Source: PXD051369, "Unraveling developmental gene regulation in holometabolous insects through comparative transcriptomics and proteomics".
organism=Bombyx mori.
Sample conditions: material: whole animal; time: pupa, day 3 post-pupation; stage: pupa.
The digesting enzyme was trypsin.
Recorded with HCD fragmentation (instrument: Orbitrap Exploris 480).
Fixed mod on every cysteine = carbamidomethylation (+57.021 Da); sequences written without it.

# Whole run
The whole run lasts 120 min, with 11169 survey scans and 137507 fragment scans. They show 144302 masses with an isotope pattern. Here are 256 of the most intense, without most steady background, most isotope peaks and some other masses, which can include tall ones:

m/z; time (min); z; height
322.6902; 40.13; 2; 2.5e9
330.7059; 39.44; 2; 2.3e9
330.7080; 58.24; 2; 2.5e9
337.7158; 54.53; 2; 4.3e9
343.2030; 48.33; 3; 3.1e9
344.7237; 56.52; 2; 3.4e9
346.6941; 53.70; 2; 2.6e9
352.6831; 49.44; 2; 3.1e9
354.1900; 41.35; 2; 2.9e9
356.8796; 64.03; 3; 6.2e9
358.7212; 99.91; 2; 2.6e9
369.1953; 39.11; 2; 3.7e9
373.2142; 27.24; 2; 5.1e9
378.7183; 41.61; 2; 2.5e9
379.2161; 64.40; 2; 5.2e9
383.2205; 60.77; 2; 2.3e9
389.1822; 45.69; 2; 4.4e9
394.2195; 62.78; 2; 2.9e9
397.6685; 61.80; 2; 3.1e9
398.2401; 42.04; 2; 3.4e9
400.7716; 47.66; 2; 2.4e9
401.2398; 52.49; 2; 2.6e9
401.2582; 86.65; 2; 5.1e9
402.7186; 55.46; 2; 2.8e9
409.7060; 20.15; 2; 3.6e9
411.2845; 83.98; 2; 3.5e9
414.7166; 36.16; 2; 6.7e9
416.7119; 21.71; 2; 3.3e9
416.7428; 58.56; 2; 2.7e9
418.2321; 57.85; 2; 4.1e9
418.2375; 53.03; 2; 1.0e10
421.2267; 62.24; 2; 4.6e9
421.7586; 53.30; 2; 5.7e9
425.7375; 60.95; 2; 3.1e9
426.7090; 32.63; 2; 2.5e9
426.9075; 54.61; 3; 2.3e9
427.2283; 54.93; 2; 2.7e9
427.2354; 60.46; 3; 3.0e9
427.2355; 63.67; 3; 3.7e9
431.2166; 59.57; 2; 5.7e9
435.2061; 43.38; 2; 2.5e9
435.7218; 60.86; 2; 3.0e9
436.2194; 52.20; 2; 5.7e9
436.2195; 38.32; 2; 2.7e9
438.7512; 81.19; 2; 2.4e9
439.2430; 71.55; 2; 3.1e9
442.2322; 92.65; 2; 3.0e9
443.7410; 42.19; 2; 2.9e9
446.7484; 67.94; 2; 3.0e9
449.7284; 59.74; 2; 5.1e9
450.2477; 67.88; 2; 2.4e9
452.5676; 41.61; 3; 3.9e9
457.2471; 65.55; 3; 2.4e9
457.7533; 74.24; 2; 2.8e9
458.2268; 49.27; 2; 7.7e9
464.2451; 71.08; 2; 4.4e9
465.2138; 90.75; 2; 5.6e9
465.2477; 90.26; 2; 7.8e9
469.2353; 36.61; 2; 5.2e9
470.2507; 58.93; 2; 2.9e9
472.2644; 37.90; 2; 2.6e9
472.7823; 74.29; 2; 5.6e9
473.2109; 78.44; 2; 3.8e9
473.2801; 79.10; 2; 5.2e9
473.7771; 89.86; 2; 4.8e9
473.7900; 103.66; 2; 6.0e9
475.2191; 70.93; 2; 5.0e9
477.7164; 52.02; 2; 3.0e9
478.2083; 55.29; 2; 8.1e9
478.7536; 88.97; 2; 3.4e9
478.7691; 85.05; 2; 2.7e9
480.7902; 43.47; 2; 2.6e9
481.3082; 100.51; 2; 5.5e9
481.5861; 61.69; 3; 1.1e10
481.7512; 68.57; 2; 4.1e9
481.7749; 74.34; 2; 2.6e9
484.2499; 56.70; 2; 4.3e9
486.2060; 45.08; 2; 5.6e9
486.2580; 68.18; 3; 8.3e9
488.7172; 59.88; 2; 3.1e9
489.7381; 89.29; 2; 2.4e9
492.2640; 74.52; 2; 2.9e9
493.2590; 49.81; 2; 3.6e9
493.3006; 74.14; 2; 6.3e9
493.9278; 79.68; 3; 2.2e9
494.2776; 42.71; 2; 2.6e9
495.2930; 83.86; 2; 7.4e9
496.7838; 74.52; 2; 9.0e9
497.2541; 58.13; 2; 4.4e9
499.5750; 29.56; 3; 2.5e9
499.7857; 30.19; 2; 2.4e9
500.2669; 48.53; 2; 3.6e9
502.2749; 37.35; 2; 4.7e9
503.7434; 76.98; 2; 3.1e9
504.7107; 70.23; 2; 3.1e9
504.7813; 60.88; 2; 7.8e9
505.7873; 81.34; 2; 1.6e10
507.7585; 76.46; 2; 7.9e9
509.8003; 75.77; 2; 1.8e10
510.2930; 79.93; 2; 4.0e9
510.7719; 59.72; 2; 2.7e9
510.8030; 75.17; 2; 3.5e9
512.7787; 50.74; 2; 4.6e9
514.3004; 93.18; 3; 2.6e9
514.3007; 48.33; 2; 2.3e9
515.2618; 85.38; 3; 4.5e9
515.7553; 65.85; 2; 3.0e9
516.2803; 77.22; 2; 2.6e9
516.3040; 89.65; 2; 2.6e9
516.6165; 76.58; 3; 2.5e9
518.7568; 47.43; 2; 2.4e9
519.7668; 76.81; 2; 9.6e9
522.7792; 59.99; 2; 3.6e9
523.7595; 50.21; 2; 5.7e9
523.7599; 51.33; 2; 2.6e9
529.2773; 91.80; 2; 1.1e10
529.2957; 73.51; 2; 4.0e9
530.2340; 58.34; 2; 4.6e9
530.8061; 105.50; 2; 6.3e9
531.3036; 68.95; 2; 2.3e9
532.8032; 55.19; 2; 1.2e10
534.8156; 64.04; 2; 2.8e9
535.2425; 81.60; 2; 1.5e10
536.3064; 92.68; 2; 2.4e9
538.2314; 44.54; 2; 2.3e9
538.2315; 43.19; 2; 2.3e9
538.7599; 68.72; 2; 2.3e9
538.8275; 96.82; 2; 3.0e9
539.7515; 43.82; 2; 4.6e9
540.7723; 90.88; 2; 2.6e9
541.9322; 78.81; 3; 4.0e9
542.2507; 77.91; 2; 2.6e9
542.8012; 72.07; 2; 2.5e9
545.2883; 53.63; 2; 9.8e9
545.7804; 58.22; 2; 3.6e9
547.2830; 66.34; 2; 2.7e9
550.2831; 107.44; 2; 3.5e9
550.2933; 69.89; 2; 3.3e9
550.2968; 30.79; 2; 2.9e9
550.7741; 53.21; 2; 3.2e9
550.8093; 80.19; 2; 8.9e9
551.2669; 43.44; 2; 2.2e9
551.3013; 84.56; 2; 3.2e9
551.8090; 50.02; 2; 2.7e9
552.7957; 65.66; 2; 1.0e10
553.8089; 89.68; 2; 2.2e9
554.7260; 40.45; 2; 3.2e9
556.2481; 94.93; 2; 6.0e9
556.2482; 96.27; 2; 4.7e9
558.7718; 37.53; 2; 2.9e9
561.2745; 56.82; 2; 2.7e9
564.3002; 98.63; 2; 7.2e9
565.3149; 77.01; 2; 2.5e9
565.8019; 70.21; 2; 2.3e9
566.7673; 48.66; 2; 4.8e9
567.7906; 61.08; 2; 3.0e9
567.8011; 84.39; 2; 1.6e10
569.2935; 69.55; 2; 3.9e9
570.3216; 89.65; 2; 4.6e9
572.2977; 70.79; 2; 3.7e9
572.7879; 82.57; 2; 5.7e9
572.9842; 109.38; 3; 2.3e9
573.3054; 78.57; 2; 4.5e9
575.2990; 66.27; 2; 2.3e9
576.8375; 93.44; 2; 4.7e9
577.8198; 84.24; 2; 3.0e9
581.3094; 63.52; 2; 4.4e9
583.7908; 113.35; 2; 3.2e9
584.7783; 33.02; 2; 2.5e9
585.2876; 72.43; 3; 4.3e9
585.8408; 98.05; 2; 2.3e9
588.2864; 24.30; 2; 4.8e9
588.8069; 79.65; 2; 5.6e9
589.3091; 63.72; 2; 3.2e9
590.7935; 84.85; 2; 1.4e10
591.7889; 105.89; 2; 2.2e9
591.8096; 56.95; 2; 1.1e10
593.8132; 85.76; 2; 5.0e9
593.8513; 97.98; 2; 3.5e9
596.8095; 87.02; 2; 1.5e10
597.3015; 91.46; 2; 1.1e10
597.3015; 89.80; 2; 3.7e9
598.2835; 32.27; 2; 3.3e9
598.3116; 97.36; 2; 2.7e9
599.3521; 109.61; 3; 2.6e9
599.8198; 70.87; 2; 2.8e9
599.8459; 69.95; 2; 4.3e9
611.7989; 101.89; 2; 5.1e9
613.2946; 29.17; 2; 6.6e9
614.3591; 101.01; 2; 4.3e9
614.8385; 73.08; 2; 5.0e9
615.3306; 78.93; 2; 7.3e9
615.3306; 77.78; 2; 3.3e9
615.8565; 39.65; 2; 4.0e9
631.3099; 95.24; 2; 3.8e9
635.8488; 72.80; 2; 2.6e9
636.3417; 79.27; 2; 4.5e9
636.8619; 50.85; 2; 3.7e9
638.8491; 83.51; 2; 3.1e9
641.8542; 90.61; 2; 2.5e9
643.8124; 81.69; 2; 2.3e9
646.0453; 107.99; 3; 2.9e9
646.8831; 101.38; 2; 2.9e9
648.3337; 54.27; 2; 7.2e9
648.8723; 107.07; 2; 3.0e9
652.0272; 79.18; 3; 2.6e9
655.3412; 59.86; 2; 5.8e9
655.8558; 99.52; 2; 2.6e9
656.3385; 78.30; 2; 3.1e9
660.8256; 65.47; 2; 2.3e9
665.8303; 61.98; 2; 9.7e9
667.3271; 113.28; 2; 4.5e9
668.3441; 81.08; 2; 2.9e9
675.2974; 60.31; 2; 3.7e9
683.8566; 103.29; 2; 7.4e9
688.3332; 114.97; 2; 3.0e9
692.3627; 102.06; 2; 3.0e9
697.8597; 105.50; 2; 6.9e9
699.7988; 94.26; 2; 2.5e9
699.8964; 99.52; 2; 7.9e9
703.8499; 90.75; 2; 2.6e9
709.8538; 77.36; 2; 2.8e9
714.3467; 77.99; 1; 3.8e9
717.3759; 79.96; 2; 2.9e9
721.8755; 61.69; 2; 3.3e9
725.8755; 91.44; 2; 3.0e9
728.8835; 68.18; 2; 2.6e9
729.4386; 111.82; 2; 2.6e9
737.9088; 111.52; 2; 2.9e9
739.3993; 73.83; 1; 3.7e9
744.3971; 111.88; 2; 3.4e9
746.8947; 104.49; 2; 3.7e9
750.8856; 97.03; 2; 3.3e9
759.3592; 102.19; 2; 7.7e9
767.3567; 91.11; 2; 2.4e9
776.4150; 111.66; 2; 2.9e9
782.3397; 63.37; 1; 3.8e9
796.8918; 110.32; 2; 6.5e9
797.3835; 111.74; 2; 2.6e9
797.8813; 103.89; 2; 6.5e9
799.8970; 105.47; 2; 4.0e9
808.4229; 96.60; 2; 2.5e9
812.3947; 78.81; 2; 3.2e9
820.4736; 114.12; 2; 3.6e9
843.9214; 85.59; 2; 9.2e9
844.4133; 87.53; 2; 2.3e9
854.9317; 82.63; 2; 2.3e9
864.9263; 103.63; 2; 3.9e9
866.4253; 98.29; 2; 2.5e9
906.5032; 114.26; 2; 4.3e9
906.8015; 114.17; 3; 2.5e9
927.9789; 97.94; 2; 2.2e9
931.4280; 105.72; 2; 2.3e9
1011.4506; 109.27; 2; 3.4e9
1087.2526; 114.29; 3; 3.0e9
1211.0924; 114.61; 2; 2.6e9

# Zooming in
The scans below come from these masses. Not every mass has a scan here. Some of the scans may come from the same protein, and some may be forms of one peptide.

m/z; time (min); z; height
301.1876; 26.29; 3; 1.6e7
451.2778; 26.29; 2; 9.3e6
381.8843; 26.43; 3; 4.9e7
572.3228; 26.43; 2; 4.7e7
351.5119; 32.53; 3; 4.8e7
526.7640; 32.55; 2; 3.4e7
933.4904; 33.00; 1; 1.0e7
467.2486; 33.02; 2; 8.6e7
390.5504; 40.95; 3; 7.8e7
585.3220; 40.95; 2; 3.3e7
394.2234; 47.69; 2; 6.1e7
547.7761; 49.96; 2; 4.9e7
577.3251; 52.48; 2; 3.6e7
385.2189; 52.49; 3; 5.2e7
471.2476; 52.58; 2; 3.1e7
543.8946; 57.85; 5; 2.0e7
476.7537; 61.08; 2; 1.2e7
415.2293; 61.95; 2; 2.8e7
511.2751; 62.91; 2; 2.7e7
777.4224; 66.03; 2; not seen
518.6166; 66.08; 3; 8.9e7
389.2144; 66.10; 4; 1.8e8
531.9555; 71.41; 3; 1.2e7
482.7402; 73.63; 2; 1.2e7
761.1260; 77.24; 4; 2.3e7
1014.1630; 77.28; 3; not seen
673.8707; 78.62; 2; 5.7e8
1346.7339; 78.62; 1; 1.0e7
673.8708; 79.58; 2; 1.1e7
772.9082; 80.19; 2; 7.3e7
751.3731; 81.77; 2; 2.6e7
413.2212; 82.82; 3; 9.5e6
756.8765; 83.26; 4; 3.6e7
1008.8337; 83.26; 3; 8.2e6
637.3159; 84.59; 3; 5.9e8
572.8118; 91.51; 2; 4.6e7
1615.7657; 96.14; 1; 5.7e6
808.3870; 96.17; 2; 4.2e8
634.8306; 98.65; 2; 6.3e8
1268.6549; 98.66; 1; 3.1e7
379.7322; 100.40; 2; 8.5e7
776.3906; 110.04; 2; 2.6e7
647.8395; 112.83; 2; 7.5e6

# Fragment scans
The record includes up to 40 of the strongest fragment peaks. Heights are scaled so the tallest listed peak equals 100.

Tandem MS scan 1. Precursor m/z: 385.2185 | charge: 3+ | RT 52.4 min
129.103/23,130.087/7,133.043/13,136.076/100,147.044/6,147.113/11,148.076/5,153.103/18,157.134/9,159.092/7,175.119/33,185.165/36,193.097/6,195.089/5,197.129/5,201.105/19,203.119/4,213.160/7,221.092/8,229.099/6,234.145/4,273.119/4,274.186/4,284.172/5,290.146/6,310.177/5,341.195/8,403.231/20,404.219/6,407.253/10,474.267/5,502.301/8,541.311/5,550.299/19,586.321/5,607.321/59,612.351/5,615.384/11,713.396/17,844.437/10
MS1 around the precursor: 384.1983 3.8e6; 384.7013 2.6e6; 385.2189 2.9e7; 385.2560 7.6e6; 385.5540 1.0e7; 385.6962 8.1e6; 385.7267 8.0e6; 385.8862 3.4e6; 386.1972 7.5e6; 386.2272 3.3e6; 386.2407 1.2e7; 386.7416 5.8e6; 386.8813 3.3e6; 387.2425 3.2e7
Sequences that fit:
#1 LVPMTASLGHK - near certain
From: NADP-dependent oxidoreductase domain-containing protein (A0A8R1WG51)
Peak labels:
ion	m/z
y1-H2O	129.103
y1-NH3	130.087
y1	147.113
a2	185.165
b2	213.160
y2	284.172
y3	341.195
y5	541.311
y6	612.351
y7	713.396
y8	844.437

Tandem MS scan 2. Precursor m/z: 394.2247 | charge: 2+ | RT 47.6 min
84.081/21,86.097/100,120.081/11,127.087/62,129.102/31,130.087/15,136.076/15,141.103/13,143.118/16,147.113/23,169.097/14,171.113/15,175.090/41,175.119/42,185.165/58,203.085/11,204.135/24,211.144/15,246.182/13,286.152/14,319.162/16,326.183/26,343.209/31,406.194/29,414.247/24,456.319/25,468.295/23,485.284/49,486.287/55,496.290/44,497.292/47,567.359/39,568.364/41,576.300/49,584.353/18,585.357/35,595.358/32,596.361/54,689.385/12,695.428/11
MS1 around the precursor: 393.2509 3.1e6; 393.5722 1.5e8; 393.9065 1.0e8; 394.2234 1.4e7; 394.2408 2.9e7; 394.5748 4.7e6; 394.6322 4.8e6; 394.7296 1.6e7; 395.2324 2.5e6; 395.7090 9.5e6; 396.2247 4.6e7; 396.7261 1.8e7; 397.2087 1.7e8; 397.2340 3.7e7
Sequences that fit:
#1 AMEPLVK - near certain
From: NADP-dependent oxidoreductase domain-containing protein (A0A8R1WG51)
Peak labels:
ion	m/z
Imm-K-NH3	84.081
Imm-L/I	86.097
y1-H2O	129.102
y1-NH3	130.087
y1	147.113
a2	175.090
b2	203.085
y2	246.182
y4	456.319
y5	585.357

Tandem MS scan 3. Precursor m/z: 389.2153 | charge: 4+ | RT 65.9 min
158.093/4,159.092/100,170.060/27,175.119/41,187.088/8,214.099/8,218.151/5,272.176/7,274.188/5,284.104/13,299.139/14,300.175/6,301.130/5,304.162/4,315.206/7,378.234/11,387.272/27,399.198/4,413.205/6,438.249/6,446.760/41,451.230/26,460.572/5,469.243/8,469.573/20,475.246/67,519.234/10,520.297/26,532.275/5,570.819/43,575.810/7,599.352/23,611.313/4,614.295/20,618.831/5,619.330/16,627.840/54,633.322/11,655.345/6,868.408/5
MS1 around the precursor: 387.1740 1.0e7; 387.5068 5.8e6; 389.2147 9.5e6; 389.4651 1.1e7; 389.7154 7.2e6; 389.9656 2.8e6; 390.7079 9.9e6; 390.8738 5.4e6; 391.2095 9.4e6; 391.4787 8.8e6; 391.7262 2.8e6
Sequences that fit:
#1 LWNTFHRPDLVR - near certain
From: NADP-dependent oxidoreductase domain-containing protein (A0A8R1WG51)
Peak labels:
ion	m/z
y1-NH3	158.093
Imm-W	159.092
y1	175.119
a2	272.176
y2	274.188
b2	300.175
int(WN)	301.130
y6²⁺	378.234
y3	387.272
y7-NH3²⁺	438.249
y7²⁺	446.760
b7-H2O²⁺	469.243
y8²⁺	520.297
y9²⁺	570.819
y5	599.352
y10-H2O²⁺	618.831
y10-NH3²⁺	619.330
y10²⁺	627.840

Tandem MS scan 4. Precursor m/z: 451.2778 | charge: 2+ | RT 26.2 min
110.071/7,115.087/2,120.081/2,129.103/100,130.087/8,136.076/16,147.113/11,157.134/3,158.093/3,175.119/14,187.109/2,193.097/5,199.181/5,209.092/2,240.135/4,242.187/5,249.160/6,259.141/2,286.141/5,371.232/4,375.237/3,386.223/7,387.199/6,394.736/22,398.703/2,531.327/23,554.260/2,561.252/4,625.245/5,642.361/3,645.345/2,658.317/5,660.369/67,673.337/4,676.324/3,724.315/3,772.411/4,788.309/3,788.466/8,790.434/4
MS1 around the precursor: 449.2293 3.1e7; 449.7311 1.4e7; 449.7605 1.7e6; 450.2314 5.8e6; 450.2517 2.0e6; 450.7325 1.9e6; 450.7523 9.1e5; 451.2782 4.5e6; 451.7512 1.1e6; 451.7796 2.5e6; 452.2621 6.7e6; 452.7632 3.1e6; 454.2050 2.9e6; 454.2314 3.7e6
Sequences that fit:
#1 IKEGVVTR - very likely
#2 IKEIRDK - long shot
From: NADP-dependent oxidoreductase domain-containing protein (A0A8R1WG51)
Peak labels, taking the likeliest candidate:
ion	m/z
y1-NH3	158.093
y1	175.119
b2	242.187
y2-NH3	259.141
int(EGV)	286.141
b3	371.232
y3	375.237
y7-NH3²⁺	386.223
y7²⁺	394.736
y5	531.327
y6-H2O	642.361
y6	660.369
y7	788.466

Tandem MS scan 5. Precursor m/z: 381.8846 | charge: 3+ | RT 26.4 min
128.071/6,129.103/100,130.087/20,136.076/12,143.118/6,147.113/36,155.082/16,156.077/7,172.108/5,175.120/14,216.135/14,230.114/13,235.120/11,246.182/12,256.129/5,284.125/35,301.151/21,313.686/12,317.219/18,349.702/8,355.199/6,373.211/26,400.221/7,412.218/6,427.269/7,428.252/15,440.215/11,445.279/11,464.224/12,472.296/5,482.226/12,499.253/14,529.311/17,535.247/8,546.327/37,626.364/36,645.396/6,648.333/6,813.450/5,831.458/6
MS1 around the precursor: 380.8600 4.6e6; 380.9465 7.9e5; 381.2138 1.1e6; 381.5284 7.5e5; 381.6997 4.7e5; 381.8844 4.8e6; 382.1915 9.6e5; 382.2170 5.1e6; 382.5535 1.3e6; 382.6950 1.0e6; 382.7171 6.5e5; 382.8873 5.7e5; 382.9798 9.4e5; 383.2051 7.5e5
Sequences that fit:
#1 SKPGEVTQAVK - near certain
From: NADP-dependent oxidoreductase domain-containing protein (A0A8R1WG51)
Peak labels:
ion	m/z
y1-H2O	129.103
y1-NH3	130.087
y1	147.113
b2	216.135
y2	246.182
int(PGE)	284.125
int(TQA)	301.151
y3	317.219
int(VTQA)	400.221
int(KPGE)	412.218
y4-H2O	427.269
y4-NH3	428.252
y4	445.279
b5-NH3	482.226
b5	499.253
y5	546.327
y6	645.396
y8-H2O	813.450
y8	831.458

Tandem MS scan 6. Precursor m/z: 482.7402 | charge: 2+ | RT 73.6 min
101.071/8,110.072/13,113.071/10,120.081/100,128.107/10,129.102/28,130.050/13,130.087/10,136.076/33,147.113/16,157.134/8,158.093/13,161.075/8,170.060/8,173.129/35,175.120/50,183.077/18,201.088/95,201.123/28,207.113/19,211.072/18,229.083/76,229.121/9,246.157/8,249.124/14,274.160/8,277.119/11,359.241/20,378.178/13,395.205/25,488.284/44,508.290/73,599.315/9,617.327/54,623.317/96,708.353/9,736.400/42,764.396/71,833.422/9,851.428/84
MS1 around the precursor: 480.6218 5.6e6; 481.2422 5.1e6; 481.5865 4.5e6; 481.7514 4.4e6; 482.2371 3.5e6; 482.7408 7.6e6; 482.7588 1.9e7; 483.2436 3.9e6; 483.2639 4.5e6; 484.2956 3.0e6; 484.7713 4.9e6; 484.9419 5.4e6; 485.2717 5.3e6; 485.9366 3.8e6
Sequences that fit:
#1 [Acetyl]-DAIDIGYR - likely
From: NADP-dependent oxidoreductase domain-containing protein (A0A8R1WG51), if the peptide is right
Peak labels:
ion	m/z
a1	130.050
Imm-Y	136.076
y1-NH3	158.093
y1	175.120
a2	201.088
int(ID-CO)	201.123
b2-H2O	211.072
b2	229.083
int(ID)	229.121
y3-NH3	378.178
y3	395.205
y4	508.290
y5	623.317
y6	736.400

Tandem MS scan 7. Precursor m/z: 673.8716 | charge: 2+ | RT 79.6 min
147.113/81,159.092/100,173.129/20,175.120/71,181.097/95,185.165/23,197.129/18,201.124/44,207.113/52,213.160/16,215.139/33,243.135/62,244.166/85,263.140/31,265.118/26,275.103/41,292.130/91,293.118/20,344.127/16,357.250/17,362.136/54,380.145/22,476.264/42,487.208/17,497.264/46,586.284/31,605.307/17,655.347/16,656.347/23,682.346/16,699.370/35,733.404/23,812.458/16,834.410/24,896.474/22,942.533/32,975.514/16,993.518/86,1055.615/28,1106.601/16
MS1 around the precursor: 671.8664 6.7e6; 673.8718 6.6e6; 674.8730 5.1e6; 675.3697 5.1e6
Sequences that fit:
#1 YQIDSGNIVIPK - very likely
From: NADP-dependent oxidoreductase domain-containing protein (A0A8R1WG51)
Peak labels:
ion	m/z
y1	147.113
y2	244.166
b2-NH3	275.103
b2	292.130
y3	357.250
y9	942.533
y10	1055.615

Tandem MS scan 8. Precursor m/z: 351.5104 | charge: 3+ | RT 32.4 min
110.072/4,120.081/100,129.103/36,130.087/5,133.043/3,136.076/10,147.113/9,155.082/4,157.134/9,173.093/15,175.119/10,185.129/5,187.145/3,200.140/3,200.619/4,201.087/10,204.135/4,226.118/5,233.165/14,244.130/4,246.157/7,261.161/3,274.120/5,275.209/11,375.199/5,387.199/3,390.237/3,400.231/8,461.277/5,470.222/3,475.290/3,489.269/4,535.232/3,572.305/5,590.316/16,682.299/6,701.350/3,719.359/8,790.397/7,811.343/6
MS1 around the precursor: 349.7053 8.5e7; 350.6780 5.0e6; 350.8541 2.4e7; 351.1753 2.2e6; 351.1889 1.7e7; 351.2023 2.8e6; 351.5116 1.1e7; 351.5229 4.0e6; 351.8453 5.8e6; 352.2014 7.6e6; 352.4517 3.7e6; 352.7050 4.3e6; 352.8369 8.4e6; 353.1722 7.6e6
Sequences that fit:
#1 LKEFCEAR - near certain
From: NADP-dependent oxidoreductase domain-containing protein (A0A8R1WG51)
Peak labels:
ion	m/z
Imm-F	120.081
Imm-C(cam)	133.043
y1	175.119
y2	246.157
y3	375.199
y7²⁺	470.222
y4	535.232
y5	682.299
y6	811.343
Probable second peptide in the scan: FLAEEADKK [z=3] - y1 147.113, b2 261.161, y2 275.209, y3 390.237, y5 590.316, y6 719.359, y7 790.397

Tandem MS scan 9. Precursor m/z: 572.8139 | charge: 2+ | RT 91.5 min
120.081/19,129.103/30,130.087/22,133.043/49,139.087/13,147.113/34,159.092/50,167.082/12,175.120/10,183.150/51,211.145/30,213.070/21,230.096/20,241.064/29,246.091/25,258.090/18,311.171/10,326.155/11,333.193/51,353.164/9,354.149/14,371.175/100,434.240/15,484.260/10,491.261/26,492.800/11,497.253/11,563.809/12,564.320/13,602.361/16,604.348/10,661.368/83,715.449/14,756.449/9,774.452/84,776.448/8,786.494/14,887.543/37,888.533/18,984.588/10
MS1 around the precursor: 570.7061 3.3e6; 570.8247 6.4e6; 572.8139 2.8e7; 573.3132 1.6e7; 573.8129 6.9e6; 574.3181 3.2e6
Sequences that fit:
#1 CPILGLGTWK - near certain
From: NADP-dependent oxidoreductase domain-containing protein (A0A8R1WG51)
Peak labels:
ion	m/z
y1-H2O	129.103
y1-NH3	130.087
a1	133.043
y1	147.113
Imm-W	159.092
int(PI-CO)	183.150
int(PI)	211.145
a2	230.096
b2	258.090
y2	333.193
b3-H2O	353.164
b3	371.175
y3	434.240
b4	484.260
y4	491.261
y9²⁺	492.800
precursor-H2O²⁺	563.809
y5	604.348
y6	661.368
y7-H2O	756.449
y7	774.452
y8	887.543
y9	984.588

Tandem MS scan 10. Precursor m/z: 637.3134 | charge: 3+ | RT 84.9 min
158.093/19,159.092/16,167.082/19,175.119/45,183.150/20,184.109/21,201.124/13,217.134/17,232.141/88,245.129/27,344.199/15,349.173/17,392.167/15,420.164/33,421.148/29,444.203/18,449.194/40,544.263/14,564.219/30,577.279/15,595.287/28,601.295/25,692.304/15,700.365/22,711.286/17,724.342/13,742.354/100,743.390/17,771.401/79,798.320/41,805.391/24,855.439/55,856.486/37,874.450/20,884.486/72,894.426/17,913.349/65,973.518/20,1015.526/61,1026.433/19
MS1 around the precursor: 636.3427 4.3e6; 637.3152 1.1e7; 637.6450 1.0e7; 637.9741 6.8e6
Sequences that fit:
#1 LSREDVALIDSFDCGGR - very likely
From: NADP-dependent oxidoreductase domain-containing protein (A0A8R1WG51)
Peak labels:
ion	m/z
y1-NH3	158.093
y1	175.119
b2	201.124
y2	232.141
y4	449.194
y5	564.219
b5	601.295
b6	700.365
y6	711.286
b7	771.401
y7	798.320
a8	856.486
b8	884.486
y8	913.349
y9	1026.433

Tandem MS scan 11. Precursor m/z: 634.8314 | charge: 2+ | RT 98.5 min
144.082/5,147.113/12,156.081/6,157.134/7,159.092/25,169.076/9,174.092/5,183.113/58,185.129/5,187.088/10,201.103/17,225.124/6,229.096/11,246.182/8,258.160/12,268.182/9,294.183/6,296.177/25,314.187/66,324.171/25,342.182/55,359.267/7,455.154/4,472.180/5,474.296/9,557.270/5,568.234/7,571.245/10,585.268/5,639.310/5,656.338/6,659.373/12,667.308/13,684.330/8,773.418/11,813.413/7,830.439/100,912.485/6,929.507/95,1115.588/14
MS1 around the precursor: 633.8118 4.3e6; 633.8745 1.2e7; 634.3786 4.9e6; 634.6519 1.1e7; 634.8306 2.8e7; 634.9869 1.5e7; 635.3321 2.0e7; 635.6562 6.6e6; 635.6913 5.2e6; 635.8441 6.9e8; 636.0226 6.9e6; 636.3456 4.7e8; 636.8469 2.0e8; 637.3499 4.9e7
Sequences that fit:
#1 IASNFDVLDFK - very likely
From: NADP-dependent oxidoreductase domain-containing protein (A0A8R1WG51)
Peak labels:
ion	m/z
y1	147.113
a2	157.134
b2	185.129
y2	294.183

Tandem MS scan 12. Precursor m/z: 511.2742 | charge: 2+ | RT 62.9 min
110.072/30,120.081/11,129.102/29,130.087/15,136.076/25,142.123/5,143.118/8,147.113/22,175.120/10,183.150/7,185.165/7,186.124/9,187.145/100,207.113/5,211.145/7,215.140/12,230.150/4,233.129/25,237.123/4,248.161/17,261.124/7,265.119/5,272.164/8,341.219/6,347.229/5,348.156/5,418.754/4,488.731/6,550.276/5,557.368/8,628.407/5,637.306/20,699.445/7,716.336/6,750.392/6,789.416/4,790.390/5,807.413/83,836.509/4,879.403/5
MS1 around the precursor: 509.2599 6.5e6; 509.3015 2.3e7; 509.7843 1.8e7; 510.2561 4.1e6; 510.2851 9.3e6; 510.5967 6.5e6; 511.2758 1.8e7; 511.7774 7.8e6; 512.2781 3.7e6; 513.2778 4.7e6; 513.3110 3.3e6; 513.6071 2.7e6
Sequences that fit:
#1 TIGLSNFNR - near certain
From: a variant or close relative of NADP-dependent oxidoreductase domain-containing protein (A0A8R1WG51)
Peak labels:
ion	m/z
Imm-F	120.081
y1	175.120
a2	187.145
b2	215.140
b3	272.164
y4	550.276
y5	637.306
y6	750.392
y7-NH3	790.390
y7	807.413

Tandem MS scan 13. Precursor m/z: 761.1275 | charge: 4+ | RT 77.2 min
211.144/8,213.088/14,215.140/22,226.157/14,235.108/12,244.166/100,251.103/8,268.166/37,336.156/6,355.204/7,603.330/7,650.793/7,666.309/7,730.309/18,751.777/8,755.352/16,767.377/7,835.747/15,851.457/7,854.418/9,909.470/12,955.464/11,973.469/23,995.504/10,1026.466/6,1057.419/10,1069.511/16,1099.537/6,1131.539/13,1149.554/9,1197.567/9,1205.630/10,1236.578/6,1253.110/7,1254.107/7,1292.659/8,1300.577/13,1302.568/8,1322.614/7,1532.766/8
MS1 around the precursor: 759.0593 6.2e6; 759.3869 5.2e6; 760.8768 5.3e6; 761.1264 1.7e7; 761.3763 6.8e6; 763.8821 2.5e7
Sequences that fit:
#1 ITAYSPLGSPDRPWAKPDDPQLM[Oxidation]EDPK isolated at M+1 - toss-up
From: NADP-dependent oxidoreductase domain-containing protein (A0A8R1WG51), if the peptide is right
Peak labels:
ion	m/z
int(PL)	211.144
int(PD)	213.088
b2	215.140
y2-H2O	226.157
int(AY)	235.108
y2	244.166
int(YS)	251.103
b3-H2O	268.166
int(TAY)	336.156
y11²⁺	650.793
int(PDDPQL)	666.309
int(PQLM[Oxidation]ED)	730.309
y22³⁺	835.747
y8-CH4SO	909.470
y8-H2O	955.464
y8	973.469
y11-CH4SO	1236.578
y22²⁺	1253.110
y11	1300.577

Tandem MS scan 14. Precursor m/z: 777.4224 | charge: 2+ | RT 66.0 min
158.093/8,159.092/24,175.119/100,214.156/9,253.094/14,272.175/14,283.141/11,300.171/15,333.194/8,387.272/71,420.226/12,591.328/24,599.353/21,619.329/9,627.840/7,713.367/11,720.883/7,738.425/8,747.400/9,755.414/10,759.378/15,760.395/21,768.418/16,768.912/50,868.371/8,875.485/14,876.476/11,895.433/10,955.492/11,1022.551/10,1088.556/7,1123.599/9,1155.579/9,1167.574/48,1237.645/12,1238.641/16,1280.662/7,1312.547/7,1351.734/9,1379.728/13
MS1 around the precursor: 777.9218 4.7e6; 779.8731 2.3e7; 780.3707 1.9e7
The same neutral mass as scan 3, in a different charge state and at about the same time. Shared peaks include scan 3's b2, y1, y3, y5 and y10²⁺.
Sequences that fit:
#1 LWNTFHRPDLVR - near certain
From: NADP-dependent oxidoreductase domain-containing protein (A0A8R1WG51)
Peak labels:
ion	m/z
y1-NH3	158.093
Imm-W	159.092
y1	175.119
a2	272.175
b2	300.171
y3	387.272
y5	599.353
y10-NH3²⁺	619.329
y10²⁺	627.840
y11²⁺	720.883
y6-NH3	738.425
precursor-H2O²⁺	768.418
precursor-NH3²⁺	768.912
y7-NH3	875.485
b7	955.492
y8-NH3	1022.551
y9-NH3	1123.599
b9	1167.574
y10-NH3	1237.645
y10-NH3 13C	1238.641
b10	1280.662
a11	1351.734
b11	1379.728

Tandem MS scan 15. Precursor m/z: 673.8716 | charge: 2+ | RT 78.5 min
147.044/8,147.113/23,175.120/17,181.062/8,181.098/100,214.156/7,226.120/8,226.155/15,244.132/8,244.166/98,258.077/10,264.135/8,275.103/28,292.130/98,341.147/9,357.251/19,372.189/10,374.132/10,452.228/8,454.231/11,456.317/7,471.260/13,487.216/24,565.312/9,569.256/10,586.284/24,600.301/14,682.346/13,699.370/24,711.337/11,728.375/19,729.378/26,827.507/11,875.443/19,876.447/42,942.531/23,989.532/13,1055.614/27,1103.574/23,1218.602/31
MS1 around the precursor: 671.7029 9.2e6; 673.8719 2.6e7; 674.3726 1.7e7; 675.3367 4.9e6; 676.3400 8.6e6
The same precursor as scan 7. Shared peaks include that scan's b2, y1, y2, y3, y9 and y10.
Sequences that fit:
#1 YQIDSGNIVIPK - near certain
From: NADP-dependent oxidoreductase domain-containing protein (A0A8R1WG51)
Peak labels:
ion	m/z
y1	147.113
y2-H2O	226.155
y2	244.166
a2	264.135
b2-NH3	275.103
b2	292.130
y3	357.251
int(SGNI)	372.189
int(DSGN)	374.132
y4	456.317
y8	827.507
y9	942.531
y10	1055.614
b10	1103.574

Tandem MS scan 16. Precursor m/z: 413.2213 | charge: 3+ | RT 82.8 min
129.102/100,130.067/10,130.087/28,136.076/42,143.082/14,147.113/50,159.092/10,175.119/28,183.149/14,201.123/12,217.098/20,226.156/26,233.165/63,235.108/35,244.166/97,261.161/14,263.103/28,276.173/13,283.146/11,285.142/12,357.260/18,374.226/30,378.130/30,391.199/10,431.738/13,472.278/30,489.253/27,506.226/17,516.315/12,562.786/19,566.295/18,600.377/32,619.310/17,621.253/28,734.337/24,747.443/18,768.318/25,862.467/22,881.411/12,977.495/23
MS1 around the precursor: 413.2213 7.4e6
Sequences that fit:
#1 LFDDFKDLPK - near certain
From: Nucleoporin Nup188 N-terminal subdomain III domain-containing protein (A0A8R2AUJ4)
Peak labels:
ion	m/z
y1-H2O	129.102
y1-NH3	130.087
y1	147.113
y2-H2O	226.156
a2	233.165
int(FD-CO)	235.108
y2	244.166
b2	261.161
int(FD)	263.103
int(FK)	276.173
y6²⁺	374.226
int(FDD)	378.130
int(DFK)	391.199
y7²⁺	431.738
y4	472.278
y8²⁺	489.253
int(DDFK)	506.226
y9²⁺	562.786
y5	600.377
y6	747.443
y7	862.467
b7	881.411
y8	977.495

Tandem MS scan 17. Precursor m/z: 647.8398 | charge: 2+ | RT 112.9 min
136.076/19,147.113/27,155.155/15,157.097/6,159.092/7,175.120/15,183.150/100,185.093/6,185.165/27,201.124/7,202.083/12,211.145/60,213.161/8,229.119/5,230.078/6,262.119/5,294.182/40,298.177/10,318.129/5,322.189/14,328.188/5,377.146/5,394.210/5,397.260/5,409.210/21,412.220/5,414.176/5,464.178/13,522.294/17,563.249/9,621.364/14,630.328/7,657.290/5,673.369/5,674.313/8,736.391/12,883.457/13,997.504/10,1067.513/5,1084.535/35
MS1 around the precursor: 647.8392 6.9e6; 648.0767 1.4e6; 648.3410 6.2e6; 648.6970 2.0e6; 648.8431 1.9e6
Against scan 11, the neutral mass is about 26.02 Da heavier. The peaks in common include that scan's y1 and y2. Shifted by that mass: that scan's b2 to 211.145.
Sequences that fit:
#1 [Delta:H(2)C(2)]-IASNFDVLDFK - very likely
From: NADP-dependent oxidoreductase domain-containing protein (A0A8R1WG51)
Peak labels:
ion	m/z
y1	147.113
a2	183.150
int(VL-CO)	185.165
int(LD-CO)	201.124
int(SN)	202.083
b2	211.145
int(VL)	213.161
int(LD)	229.119
int(NF)	262.119
y2	294.182
b3	298.177
int(DVL)	328.188
int(NFD)	377.146
b4-H2O	394.210
y3	409.210
b4	412.220
int(SNFD)	464.178
y4	522.294
y5	621.364
b6-NH3	657.290
b6	674.313
y6	736.391
y7	883.457
y8	997.504
y9-NH3	1067.513
y9	1084.535

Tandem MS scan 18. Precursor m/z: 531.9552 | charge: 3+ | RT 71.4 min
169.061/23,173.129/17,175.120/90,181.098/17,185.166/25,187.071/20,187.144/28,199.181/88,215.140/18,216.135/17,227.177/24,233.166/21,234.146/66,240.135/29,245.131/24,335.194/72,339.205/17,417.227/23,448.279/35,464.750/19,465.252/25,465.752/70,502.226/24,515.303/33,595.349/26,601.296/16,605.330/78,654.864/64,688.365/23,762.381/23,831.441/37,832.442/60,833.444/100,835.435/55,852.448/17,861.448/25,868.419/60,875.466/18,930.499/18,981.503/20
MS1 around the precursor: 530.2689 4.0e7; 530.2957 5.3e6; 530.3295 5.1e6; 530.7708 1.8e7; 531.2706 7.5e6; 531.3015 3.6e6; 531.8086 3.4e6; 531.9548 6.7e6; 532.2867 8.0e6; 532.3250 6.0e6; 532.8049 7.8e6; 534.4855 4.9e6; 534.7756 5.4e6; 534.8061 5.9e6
Sequences that fit:
#1 EGVVTREDLFITSK - near certain
From: NADP-dependent oxidoreductase domain-containing protein (A0A8R1WG51)
Peak labels:
ion	m/z
b2-H2O	169.061
b2	187.071
y2-H2O	216.135
y2	234.146
y3	335.194
y4	448.279
int(TRED)	502.226
y5	595.349
y10²⁺	605.330
y11²⁺	654.864
b8-H2O	868.419
b9-H2O	981.503

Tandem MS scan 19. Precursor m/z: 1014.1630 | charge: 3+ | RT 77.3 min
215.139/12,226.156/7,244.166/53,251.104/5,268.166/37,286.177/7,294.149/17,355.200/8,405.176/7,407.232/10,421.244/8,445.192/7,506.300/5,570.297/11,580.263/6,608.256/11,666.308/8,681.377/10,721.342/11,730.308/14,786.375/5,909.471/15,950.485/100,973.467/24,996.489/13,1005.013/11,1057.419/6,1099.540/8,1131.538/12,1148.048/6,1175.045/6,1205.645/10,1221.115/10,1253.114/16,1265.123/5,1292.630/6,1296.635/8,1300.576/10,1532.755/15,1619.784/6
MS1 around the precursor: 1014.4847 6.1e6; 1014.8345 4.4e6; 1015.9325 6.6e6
Sequences that fit:
#1 ITAYSPLGSPDRPWAKPDDPQLM[Oxidation]EDPK - very likely
From: NADP-dependent oxidoreductase domain-containing protein (A0A8R1WG51)
Peak labels:
ion	m/z
b2	215.139
y2-H2O	226.156
y2	244.166
b3-H2O	268.166
b3	286.177
int(SPLG)	355.200
int(PDDPQL)	666.308
int(PQLM[Oxidation]ED)	730.308
y8-CH4SO	909.471
y8	973.467
y20²⁺	1148.048
y22-CH4SO²⁺	1221.115
y22²⁺	1253.114
y23²⁺	1296.635
y11	1300.576

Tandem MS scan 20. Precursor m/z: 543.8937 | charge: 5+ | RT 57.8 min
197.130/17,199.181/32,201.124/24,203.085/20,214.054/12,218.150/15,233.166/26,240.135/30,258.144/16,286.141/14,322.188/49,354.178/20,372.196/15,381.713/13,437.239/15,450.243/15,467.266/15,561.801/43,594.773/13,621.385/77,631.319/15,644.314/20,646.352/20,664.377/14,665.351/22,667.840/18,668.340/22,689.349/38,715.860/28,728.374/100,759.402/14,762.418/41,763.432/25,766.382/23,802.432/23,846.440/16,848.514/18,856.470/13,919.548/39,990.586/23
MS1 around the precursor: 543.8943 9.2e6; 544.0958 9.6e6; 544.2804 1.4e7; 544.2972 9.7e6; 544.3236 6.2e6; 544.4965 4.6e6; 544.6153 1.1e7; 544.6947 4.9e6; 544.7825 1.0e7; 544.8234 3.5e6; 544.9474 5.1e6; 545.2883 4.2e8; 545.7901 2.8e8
Sequences that fit:
#1 LLQHATVKPVVNQVECHPYLNQK - very likely
From: NADP-dependent oxidoreductase domain-containing protein (A0A8R1WG51)
Peak labels:
ion	m/z
a2	199.181
y2-NH3	258.144
y6²⁺	381.713
y7²⁺	450.243
y9²⁺	594.773
y10²⁺	644.314
b6	664.377
y5	665.351
y6	762.418
b7	763.432

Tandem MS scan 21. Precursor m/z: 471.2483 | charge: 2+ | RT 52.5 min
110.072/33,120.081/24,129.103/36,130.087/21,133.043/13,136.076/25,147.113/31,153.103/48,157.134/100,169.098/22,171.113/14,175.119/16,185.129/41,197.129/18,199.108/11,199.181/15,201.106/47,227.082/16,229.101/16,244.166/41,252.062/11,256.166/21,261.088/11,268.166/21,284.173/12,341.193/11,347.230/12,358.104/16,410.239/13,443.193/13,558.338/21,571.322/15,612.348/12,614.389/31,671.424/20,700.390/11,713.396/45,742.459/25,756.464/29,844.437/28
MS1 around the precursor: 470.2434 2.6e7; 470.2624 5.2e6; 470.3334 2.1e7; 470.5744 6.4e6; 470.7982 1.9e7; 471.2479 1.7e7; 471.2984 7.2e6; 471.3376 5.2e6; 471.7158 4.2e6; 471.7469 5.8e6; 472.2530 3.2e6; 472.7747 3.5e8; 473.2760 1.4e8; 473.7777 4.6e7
Compared with scan 1, the neutral mass is about 212.15 Da lighter. The peaks in common include that scan's y1, y2, y3, y6, y7 and y8.
Sequences that fit:
#1 PMTASLGHK - near certain
From: NADP-dependent oxidoreductase domain-containing protein (A0A8R1WG51)
Peak labels:
ion	m/z
Imm-H	110.072
y1-H2O	129.103
y1-NH3	130.087
y1	147.113
a2	201.106
b2	229.101
y2	284.173
y3	341.193
y6	612.348
y7	713.396
y8	844.437

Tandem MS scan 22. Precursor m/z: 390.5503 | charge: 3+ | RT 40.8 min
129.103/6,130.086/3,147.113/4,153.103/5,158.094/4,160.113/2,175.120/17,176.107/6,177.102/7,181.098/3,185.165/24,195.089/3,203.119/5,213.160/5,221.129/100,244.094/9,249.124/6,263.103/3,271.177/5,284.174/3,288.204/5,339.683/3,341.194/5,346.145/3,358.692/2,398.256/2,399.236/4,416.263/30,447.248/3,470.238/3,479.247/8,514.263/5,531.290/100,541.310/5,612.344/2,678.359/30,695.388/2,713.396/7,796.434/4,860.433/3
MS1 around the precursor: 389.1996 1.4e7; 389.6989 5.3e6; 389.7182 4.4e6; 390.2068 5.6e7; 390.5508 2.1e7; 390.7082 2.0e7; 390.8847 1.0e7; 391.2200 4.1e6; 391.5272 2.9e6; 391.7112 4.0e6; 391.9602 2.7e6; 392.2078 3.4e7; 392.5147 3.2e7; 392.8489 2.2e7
Against scan 1, the neutral mass is about 16.00 Da heavier. The peaks in common include scan 1's b2, y1, y2, y3, y5, y6 and y7. Moved by the same mass: scan 1's y8 to 860.433.
Sequences that fit:
#1 LVPM[Oxidation]TASLGHK - near certain
From: NADP-dependent oxidoreductase domain-containing protein (A0A8R1WG51)
Peak labels:
ion	m/z
y1-H2O	129.103
y1-NH3	130.086
y1	147.113
a2	185.165
b2	213.160
y2	284.174
y3	341.194
y9-CH4SO²⁺	447.248
y9-H2O²⁺	470.238
y9²⁺	479.247
y5	541.310
y6	612.344
y7-H2O	695.388
y7	713.396
y8-CH4SO	796.434
y8	860.433

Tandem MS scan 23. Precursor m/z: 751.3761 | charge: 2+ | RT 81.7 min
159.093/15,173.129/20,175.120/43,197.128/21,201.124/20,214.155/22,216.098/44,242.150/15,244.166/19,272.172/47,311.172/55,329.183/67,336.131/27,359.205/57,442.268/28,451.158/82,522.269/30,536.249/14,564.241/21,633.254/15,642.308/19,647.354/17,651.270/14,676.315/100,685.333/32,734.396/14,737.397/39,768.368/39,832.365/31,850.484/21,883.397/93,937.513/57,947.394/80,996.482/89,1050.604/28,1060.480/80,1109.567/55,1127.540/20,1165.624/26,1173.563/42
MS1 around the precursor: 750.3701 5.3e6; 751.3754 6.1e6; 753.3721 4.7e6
Sequences that fit: no reliable match

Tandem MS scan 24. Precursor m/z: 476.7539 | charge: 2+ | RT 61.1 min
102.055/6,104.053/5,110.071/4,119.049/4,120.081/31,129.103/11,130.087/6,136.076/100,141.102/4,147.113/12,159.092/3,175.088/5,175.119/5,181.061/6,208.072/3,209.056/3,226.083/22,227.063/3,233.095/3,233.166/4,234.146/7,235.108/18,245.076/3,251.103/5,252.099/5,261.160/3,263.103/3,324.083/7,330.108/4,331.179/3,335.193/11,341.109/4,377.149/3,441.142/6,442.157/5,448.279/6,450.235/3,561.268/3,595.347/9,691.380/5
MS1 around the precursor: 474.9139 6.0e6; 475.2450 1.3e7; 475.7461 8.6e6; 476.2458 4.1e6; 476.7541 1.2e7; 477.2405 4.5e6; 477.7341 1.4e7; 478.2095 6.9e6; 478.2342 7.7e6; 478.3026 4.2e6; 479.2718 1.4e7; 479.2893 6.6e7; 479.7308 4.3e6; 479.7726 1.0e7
Compared with scan 18, the neutral mass is about 641.35 Da lighter. Recurring here: that scan's y2, y3, y4 and y5.
Sequences that fit:
#1 EDLFITSK - likely
#2 EDIFITSK - long shot
From: NADP-dependent oxidoreductase domain-containing protein (A0A8R1WG51)
Peak labels, taking the likeliest candidate:
ion	m/z
a1	102.055
Imm-F	120.081
y1-H2O	129.103
y1-NH3	130.087
y1	147.113
y2	234.146
b2	245.076
y3	335.193
y4	448.279
y5	595.347

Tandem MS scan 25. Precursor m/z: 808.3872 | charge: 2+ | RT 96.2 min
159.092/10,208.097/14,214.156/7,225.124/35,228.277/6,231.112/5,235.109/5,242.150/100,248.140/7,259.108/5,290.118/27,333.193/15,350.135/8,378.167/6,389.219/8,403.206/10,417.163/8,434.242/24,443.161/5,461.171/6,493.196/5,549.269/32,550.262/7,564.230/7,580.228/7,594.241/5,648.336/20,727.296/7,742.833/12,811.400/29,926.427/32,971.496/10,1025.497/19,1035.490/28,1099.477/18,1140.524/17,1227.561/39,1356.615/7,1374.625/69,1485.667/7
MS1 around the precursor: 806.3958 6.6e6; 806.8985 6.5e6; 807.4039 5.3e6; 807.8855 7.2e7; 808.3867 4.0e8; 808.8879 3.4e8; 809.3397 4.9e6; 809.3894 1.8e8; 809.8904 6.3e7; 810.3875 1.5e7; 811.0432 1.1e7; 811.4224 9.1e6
Sequences that fit:
#1 IQFSDVDYVDTWK - near certain
From: NADP-dependent oxidoreductase domain-containing protein (A0A8R1WG51)
Peak labels:
ion	m/z
Imm-W	159.092
a2	214.156
b2-NH3	225.124
int(FS)	235.109
b2	242.150
y2	333.193
int(FSD)	350.135
int(VDY)	378.167
b3	389.219
int(SDVD)	417.163
y3	434.242
int(DVDY)	493.196
y4	549.269
y5	648.336
y12-H2O²⁺	742.833
y6	811.400
y7	926.427
y8	1025.497
y9	1140.524
y10	1227.561
y11-H2O	1356.615
y11	1374.625
y12-NH3	1485.667

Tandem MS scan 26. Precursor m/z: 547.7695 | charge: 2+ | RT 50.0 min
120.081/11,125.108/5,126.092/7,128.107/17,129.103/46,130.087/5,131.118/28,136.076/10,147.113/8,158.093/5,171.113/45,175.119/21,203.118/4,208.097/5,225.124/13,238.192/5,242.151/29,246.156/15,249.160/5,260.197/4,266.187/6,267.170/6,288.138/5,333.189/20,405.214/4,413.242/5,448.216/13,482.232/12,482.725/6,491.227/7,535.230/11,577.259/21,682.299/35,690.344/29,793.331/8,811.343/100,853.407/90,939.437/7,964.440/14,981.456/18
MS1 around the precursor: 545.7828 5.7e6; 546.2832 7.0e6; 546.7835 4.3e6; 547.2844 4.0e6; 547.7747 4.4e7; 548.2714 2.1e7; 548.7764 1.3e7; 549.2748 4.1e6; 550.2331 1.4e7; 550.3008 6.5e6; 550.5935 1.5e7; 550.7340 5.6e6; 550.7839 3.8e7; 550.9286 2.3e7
Against scan 8, the neutral mass is about 42.02 Da heavier. Recurring here: that scan's y1, y2, y4, y5 and y6.
Sequences that fit:
#1 [Acetyl]-LKEFCEAR - very likely
From: NADP-dependent oxidoreductase domain-containing protein (A0A8R1WG51)
Peak labels:
ion	m/z
Imm-F	120.081
a1	128.107
y1-NH3	158.093
y1	175.119
y2	246.156
b2-H2O	266.187
b2-NH3	267.170
int(KEF)	405.214
b3	413.242
y4	535.230
y5	682.299
y6-H2O	793.331
y6	811.343
y7	939.437

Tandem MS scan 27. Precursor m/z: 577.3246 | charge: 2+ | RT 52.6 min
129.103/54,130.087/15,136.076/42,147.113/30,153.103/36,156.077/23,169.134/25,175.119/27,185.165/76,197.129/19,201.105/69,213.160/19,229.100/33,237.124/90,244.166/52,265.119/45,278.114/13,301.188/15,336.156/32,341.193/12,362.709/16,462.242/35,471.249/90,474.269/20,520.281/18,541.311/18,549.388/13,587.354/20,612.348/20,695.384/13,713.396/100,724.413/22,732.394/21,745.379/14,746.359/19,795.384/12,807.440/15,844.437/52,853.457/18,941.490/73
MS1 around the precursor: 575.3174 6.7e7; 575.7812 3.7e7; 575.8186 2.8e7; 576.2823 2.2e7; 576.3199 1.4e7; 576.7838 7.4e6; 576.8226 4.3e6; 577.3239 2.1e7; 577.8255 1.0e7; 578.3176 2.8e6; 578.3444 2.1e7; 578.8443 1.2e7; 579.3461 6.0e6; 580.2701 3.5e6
Same neutral mass as scan 1, in a different charge state and at about the same time. Recurring here: scan 1's b2, y1, y3, y5, y6, y7 and y8.
Sequences that fit:
#1 LVPMTASLGHK - near certain
From: NADP-dependent oxidoreductase domain-containing protein (A0A8R1WG51)
Peak labels:
ion	m/z
y1-H2O	129.103
y1-NH3	130.087
y1	147.113
int(VP-CO)	169.134
a2	185.165
int(VP)	197.129
int(PM-CO)	201.105
b2	213.160
int(PM)	229.100
y3	341.193
y9-H2O²⁺	462.242
y9²⁺	471.249
y5	541.311
y6	612.348
y7-H2O	695.384
y7	713.396
y8	844.437
y9	941.490

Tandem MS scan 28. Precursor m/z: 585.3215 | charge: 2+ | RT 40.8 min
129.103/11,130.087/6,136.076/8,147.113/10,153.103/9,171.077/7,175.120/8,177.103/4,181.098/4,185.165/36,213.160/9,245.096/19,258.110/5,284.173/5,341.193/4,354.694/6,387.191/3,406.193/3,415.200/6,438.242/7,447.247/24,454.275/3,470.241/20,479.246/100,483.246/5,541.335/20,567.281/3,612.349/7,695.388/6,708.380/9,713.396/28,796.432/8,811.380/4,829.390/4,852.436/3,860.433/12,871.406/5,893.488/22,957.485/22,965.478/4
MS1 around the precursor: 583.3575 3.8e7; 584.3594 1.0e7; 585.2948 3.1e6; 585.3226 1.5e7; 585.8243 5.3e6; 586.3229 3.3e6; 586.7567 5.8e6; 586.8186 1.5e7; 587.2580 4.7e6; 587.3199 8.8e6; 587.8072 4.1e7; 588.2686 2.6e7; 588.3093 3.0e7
Same neutral mass as scan 22, in a different charge state and at about the same time. Shared peaks include scan 22's b2, y1, y2, y3, y6, y7, y8 and y9²⁺.
Sequences that fit:
#1 LVPM[Oxidation]TASLGHK - near certain
From: NADP-dependent oxidoreductase domain-containing protein (A0A8R1WG51)
Peak labels:
ion	m/z
y1-H2O	129.103
y1-NH3	130.087
y1	147.113
a2	185.165
b2	213.160
int(PM[Oxidation])	245.096
y2	284.173
y3	341.193
y9-CH4SO²⁺	447.247
y4	454.275
y9-H2O²⁺	470.241
y9²⁺	479.246
y6	612.349
y7-H2O	695.388
y7	713.396
y8-CH4SO	796.432
y8	860.433
y9-CH4SO	893.488
y9	957.485

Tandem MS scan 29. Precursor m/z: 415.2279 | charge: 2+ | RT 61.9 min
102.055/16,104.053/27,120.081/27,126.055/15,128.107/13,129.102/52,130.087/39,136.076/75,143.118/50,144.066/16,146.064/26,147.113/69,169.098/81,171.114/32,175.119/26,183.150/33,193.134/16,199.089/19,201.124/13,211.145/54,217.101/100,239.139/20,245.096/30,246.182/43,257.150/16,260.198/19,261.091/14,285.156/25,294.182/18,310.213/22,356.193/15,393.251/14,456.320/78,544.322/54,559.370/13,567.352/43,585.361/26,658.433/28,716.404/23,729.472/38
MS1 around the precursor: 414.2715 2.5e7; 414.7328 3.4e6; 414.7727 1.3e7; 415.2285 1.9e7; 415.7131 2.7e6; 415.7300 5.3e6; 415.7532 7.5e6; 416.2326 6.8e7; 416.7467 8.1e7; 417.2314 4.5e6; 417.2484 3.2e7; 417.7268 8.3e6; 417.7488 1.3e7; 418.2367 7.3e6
Relative to scan 2, the neutral mass is about 42.01 Da heavier. The peaks in common include scan 2's y1, y2, y4 and y5. Shifted by that mass: that scan's b2 to 245.096.
Sequences that fit:
#1 [Acetyl]-AMEPLVK - very likely
From: NADP-dependent oxidoreductase domain-containing protein (A0A8R1WG51)
Peak labels:
ion	m/z
Imm-E	102.055
Imm-M	104.053
y1-H2O	129.102
y1-NH3	130.087
y1	147.113
a2	217.101
b2	245.096
y2	246.182
int(PLV)	310.213
y4	456.320
y5-H2O	567.352
y5	585.361
y6	716.404

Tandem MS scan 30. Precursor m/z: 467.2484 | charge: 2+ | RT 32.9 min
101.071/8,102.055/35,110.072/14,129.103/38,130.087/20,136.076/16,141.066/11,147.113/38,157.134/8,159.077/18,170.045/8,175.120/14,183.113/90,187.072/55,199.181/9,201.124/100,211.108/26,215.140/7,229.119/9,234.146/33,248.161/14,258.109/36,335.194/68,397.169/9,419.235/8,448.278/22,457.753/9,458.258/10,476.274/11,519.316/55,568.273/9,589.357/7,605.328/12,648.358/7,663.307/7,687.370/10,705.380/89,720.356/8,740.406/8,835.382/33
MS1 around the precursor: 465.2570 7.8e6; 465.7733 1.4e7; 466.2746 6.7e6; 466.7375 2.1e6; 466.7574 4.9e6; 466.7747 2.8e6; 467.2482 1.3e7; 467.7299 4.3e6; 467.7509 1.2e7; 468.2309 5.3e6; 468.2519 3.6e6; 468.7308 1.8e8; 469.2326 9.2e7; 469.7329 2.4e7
Sequences that fit:
#1 EVGEAITSK - near certain
From: NADP-dependent oxidoreductase domain-containing protein (A0A8R1WG51)
Peak labels:
ion	m/z
a1	102.055
y1-H2O	129.103
y1-NH3	130.087
y1	147.113
int(GE-CO)	159.077
int(GE)	187.072
a2	201.124
b2-H2O	211.108
int(IT)	215.140
b2	229.119
y2	234.146
int(GEA)	258.109
y3	335.194
b4-H2O	397.169
y4	448.278
y5	519.316
y6	648.358
y7-H2O	687.370
y7	705.380

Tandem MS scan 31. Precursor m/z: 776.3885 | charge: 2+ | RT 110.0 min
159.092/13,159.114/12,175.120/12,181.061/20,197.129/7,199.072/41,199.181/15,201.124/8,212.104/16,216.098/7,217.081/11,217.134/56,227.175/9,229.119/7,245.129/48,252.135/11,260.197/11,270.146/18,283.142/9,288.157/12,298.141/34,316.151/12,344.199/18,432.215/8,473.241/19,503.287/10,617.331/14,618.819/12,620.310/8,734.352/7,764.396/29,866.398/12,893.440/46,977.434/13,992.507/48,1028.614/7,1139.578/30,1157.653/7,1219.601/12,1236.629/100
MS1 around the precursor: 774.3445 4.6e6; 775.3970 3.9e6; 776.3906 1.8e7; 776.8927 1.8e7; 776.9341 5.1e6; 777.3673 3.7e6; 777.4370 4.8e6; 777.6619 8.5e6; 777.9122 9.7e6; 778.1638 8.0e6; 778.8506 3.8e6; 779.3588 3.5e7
Sequences that fit:
#1 [Acetyl]-SSVPFVEFNNELK - near certain
From: NADP-dependent oxidoreductase domain-containing protein (A0A8R1WG51)
Peak labels:
ion	m/z
int(VP)	197.129
b2-H2O	199.072
int(VE-CO)	201.124
b2	217.081
int(PF-CO)	217.134
int(VE)	229.119
int(PF)	245.129
y2	260.197
a3	288.157
b3-H2O	298.141
b3	316.151
int(VPF)	344.199
int(PFVE)	473.241
y4	503.287
y5	617.331
y10²⁺	618.819
int(PFVEF)	620.310
int(PFVEFN)	734.352
y6	764.396
y7	893.440
y8	992.507
y9	1139.578
y10-NH3	1219.601
y10	1236.629

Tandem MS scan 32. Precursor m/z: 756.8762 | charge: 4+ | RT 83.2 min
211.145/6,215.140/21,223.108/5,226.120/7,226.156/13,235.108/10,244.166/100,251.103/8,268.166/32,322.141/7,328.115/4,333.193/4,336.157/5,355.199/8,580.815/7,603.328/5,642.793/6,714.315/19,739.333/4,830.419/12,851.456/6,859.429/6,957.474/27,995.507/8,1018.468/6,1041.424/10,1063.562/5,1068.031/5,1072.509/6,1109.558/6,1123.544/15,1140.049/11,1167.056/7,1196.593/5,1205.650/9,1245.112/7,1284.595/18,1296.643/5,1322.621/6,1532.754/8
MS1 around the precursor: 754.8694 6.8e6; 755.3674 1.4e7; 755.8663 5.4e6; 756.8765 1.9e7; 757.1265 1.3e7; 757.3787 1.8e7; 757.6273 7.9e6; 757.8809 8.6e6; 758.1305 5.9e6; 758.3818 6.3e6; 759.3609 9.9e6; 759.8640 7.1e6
Against scan 19, the neutral mass is about 15.99 Da lighter. Recurring here: that scan's b2 and y2. Moved by the same mass, divided by the ion's charge: that scan's y8 to 957.474, y11 to 1284.595, y20²⁺ to 1140.049, y22²⁺ to 1245.112.
Sequences that fit:
#1 ITAYSPLGSPDRPWAKPDDPQLMEDPK - very likely
From: NADP-dependent oxidoreductase domain-containing protein (A0A8R1WG51)
Peak labels:
ion	m/z
int(PL)	211.145
b2	215.140
int(YS-CO)	223.108
int(PQ)	226.120
y2-H2O	226.156
int(AY)	235.108
y2	244.166
int(YS)	251.103
b3-H2O	268.166
int(AYS)	322.141
int(PDD)	328.115
int(TAY)	336.157
int(SPLG)	355.199
y11²⁺	642.793
int(PQLMED)	714.315
y22³⁺	830.419
y23³⁺	859.429
y8	957.474
y18²⁺	1068.031
y9	1072.509
y20²⁺	1140.049
y21²⁺	1196.593
y22²⁺	1245.112
y11	1284.595

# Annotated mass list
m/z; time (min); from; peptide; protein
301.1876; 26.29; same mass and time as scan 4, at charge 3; IKEGVVTR; NADP-dependent oxidoreductase domain-containing protein (A0A8R1WG51)
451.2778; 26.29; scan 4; IKEGVVTR; NADP-dependent oxidoreductase domain-containing protein (A0A8R1WG51)
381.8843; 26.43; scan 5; SKPGEVTQAVK; NADP-dependent oxidoreductase domain-containing protein (A0A8R1WG51)
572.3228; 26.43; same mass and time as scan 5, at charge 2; SKPGEVTQAVK; NADP-dependent oxidoreductase domain-containing protein (A0A8R1WG51)
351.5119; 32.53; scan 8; LKEFCEAR; NADP-dependent oxidoreductase domain-containing protein (A0A8R1WG51)
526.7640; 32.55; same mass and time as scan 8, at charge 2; LKEFCEAR; NADP-dependent oxidoreductase domain-containing protein (A0A8R1WG51)
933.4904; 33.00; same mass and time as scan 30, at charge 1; EVGEAITSK; NADP-dependent oxidoreductase domain-containing protein (A0A8R1WG51)
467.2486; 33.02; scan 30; EVGEAITSK; NADP-dependent oxidoreductase domain-containing protein (A0A8R1WG51)
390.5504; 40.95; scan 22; LVPM[Oxidation]TASLGHK; NADP-dependent oxidoreductase domain-containing protein (A0A8R1WG51)
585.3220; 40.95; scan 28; LVPM[Oxidation]TASLGHK; NADP-dependent oxidoreductase domain-containing protein (A0A8R1WG51)
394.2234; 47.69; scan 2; AMEPLVK; NADP-dependent oxidoreductase domain-containing protein (A0A8R1WG51)
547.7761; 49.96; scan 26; [Acetyl]-LKEFCEAR; NADP-dependent oxidoreductase domain-containing protein (A0A8R1WG51)
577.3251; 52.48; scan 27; LVPMTASLGHK; NADP-dependent oxidoreductase domain-containing protein (A0A8R1WG51)
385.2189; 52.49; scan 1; LVPMTASLGHK; NADP-dependent oxidoreductase domain-containing protein (A0A8R1WG51)
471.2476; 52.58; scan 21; PMTASLGHK; NADP-dependent oxidoreductase domain-containing protein (A0A8R1WG51)
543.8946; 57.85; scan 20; LLQHATVKPVVNQVECHPYLNQK; NADP-dependent oxidoreductase domain-containing protein (A0A8R1WG51)
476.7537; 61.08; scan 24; EDLFITSK (I or L uncertain); NADP-dependent oxidoreductase domain-containing protein (A0A8R1WG51)
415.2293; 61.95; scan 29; [Acetyl]-AMEPLVK; NADP-dependent oxidoreductase domain-containing protein (A0A8R1WG51)
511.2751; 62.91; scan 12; TIGLSNFNR; a variant or close relative of NADP-dependent oxidoreductase domain-containing protein (A0A8R1WG51)
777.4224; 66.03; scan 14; LWNTFHRPDLVR; NADP-dependent oxidoreductase domain-containing protein (A0A8R1WG51)
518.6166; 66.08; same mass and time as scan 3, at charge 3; LWNTFHRPDLVR; NADP-dependent oxidoreductase domain-containing protein (A0A8R1WG51)
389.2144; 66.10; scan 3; LWNTFHRPDLVR; NADP-dependent oxidoreductase domain-containing protein (A0A8R1WG51)
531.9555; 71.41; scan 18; EGVVTREDLFITSK; NADP-dependent oxidoreductase domain-containing protein (A0A8R1WG51)
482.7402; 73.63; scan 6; [Acetyl]-DAIDIGYR (uncertain); NADP-dependent oxidoreductase domain-containing protein (A0A8R1WG51), if the peptide is right
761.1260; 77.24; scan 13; ITAYSPLGSPDRPWAKPDDPQLM[Oxidation]EDPK isolated at M+1 (uncertain); NADP-dependent oxidoreductase domain-containing protein (A0A8R1WG51), if the peptide is right
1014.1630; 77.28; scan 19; ITAYSPLGSPDRPWAKPDDPQLM[Oxidation]EDPK; NADP-dependent oxidoreductase domain-containing protein (A0A8R1WG51)
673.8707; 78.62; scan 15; YQIDSGNIVIPK; NADP-dependent oxidoreductase domain-containing protein (A0A8R1WG51)
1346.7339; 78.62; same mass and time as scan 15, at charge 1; YQIDSGNIVIPK; NADP-dependent oxidoreductase domain-containing protein (A0A8R1WG51)
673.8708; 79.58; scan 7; YQIDSGNIVIPK; NADP-dependent oxidoreductase domain-containing protein (A0A8R1WG51)
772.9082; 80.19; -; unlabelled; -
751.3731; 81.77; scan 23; unlabelled; -
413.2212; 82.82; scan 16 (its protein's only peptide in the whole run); LFDDFKDLPK; Nucleoporin Nup188 N-terminal subdomain III domain-containing protein (A0A8R2AUJ4) (rests on one peptide)
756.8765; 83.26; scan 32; ITAYSPLGSPDRPWAKPDDPQLMEDPK; NADP-dependent oxidoreductase domain-containing protein (A0A8R1WG51)
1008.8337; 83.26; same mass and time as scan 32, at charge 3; ITAYSPLGSPDRPWAKPDDPQLMEDPK; NADP-dependent oxidoreductase domain-containing protein (A0A8R1WG51)
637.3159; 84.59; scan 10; LSREDVALIDSFDCGGR; NADP-dependent oxidoreductase domain-containing protein (A0A8R1WG51)
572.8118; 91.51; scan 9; CPILGLGTWK; NADP-dependent oxidoreductase domain-containing protein (A0A8R1WG51)
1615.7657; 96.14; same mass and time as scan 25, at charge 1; IQFSDVDYVDTWK; NADP-dependent oxidoreductase domain-containing protein (A0A8R1WG51)
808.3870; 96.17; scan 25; IQFSDVDYVDTWK; NADP-dependent oxidoreductase domain-containing protein (A0A8R1WG51)
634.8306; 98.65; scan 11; IASNFDVLDFK; NADP-dependent oxidoreductase domain-containing protein (A0A8R1WG51)
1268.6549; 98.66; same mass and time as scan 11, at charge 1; IASNFDVLDFK; NADP-dependent oxidoreductase domain-containing protein (A0A8R1WG51)
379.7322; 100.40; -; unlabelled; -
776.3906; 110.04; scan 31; [Acetyl]-SSVPFVEFNNELK; NADP-dependent oxidoreductase domain-containing protein (A0A8R1WG51)
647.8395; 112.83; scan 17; [Delta:H(2)C(2)]-IASNFDVLDFK; NADP-dependent oxidoreductase domain-containing protein (A0A8R1WG51)

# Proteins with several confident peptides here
- Scans 1, 2, 3, 4, 5, 7, 8, 9, 10, 11, 12, 14, 15, 17, 18, 19, 20, 21, 22, 24, 25, 26, 27, 28, 29, 30, 31 and 32: 19 peptides of NADP-dependent oxidoreductase domain-containing protein (A0A8R1WG51) or of its close relatives. Scans 6 and 13 may belong here too.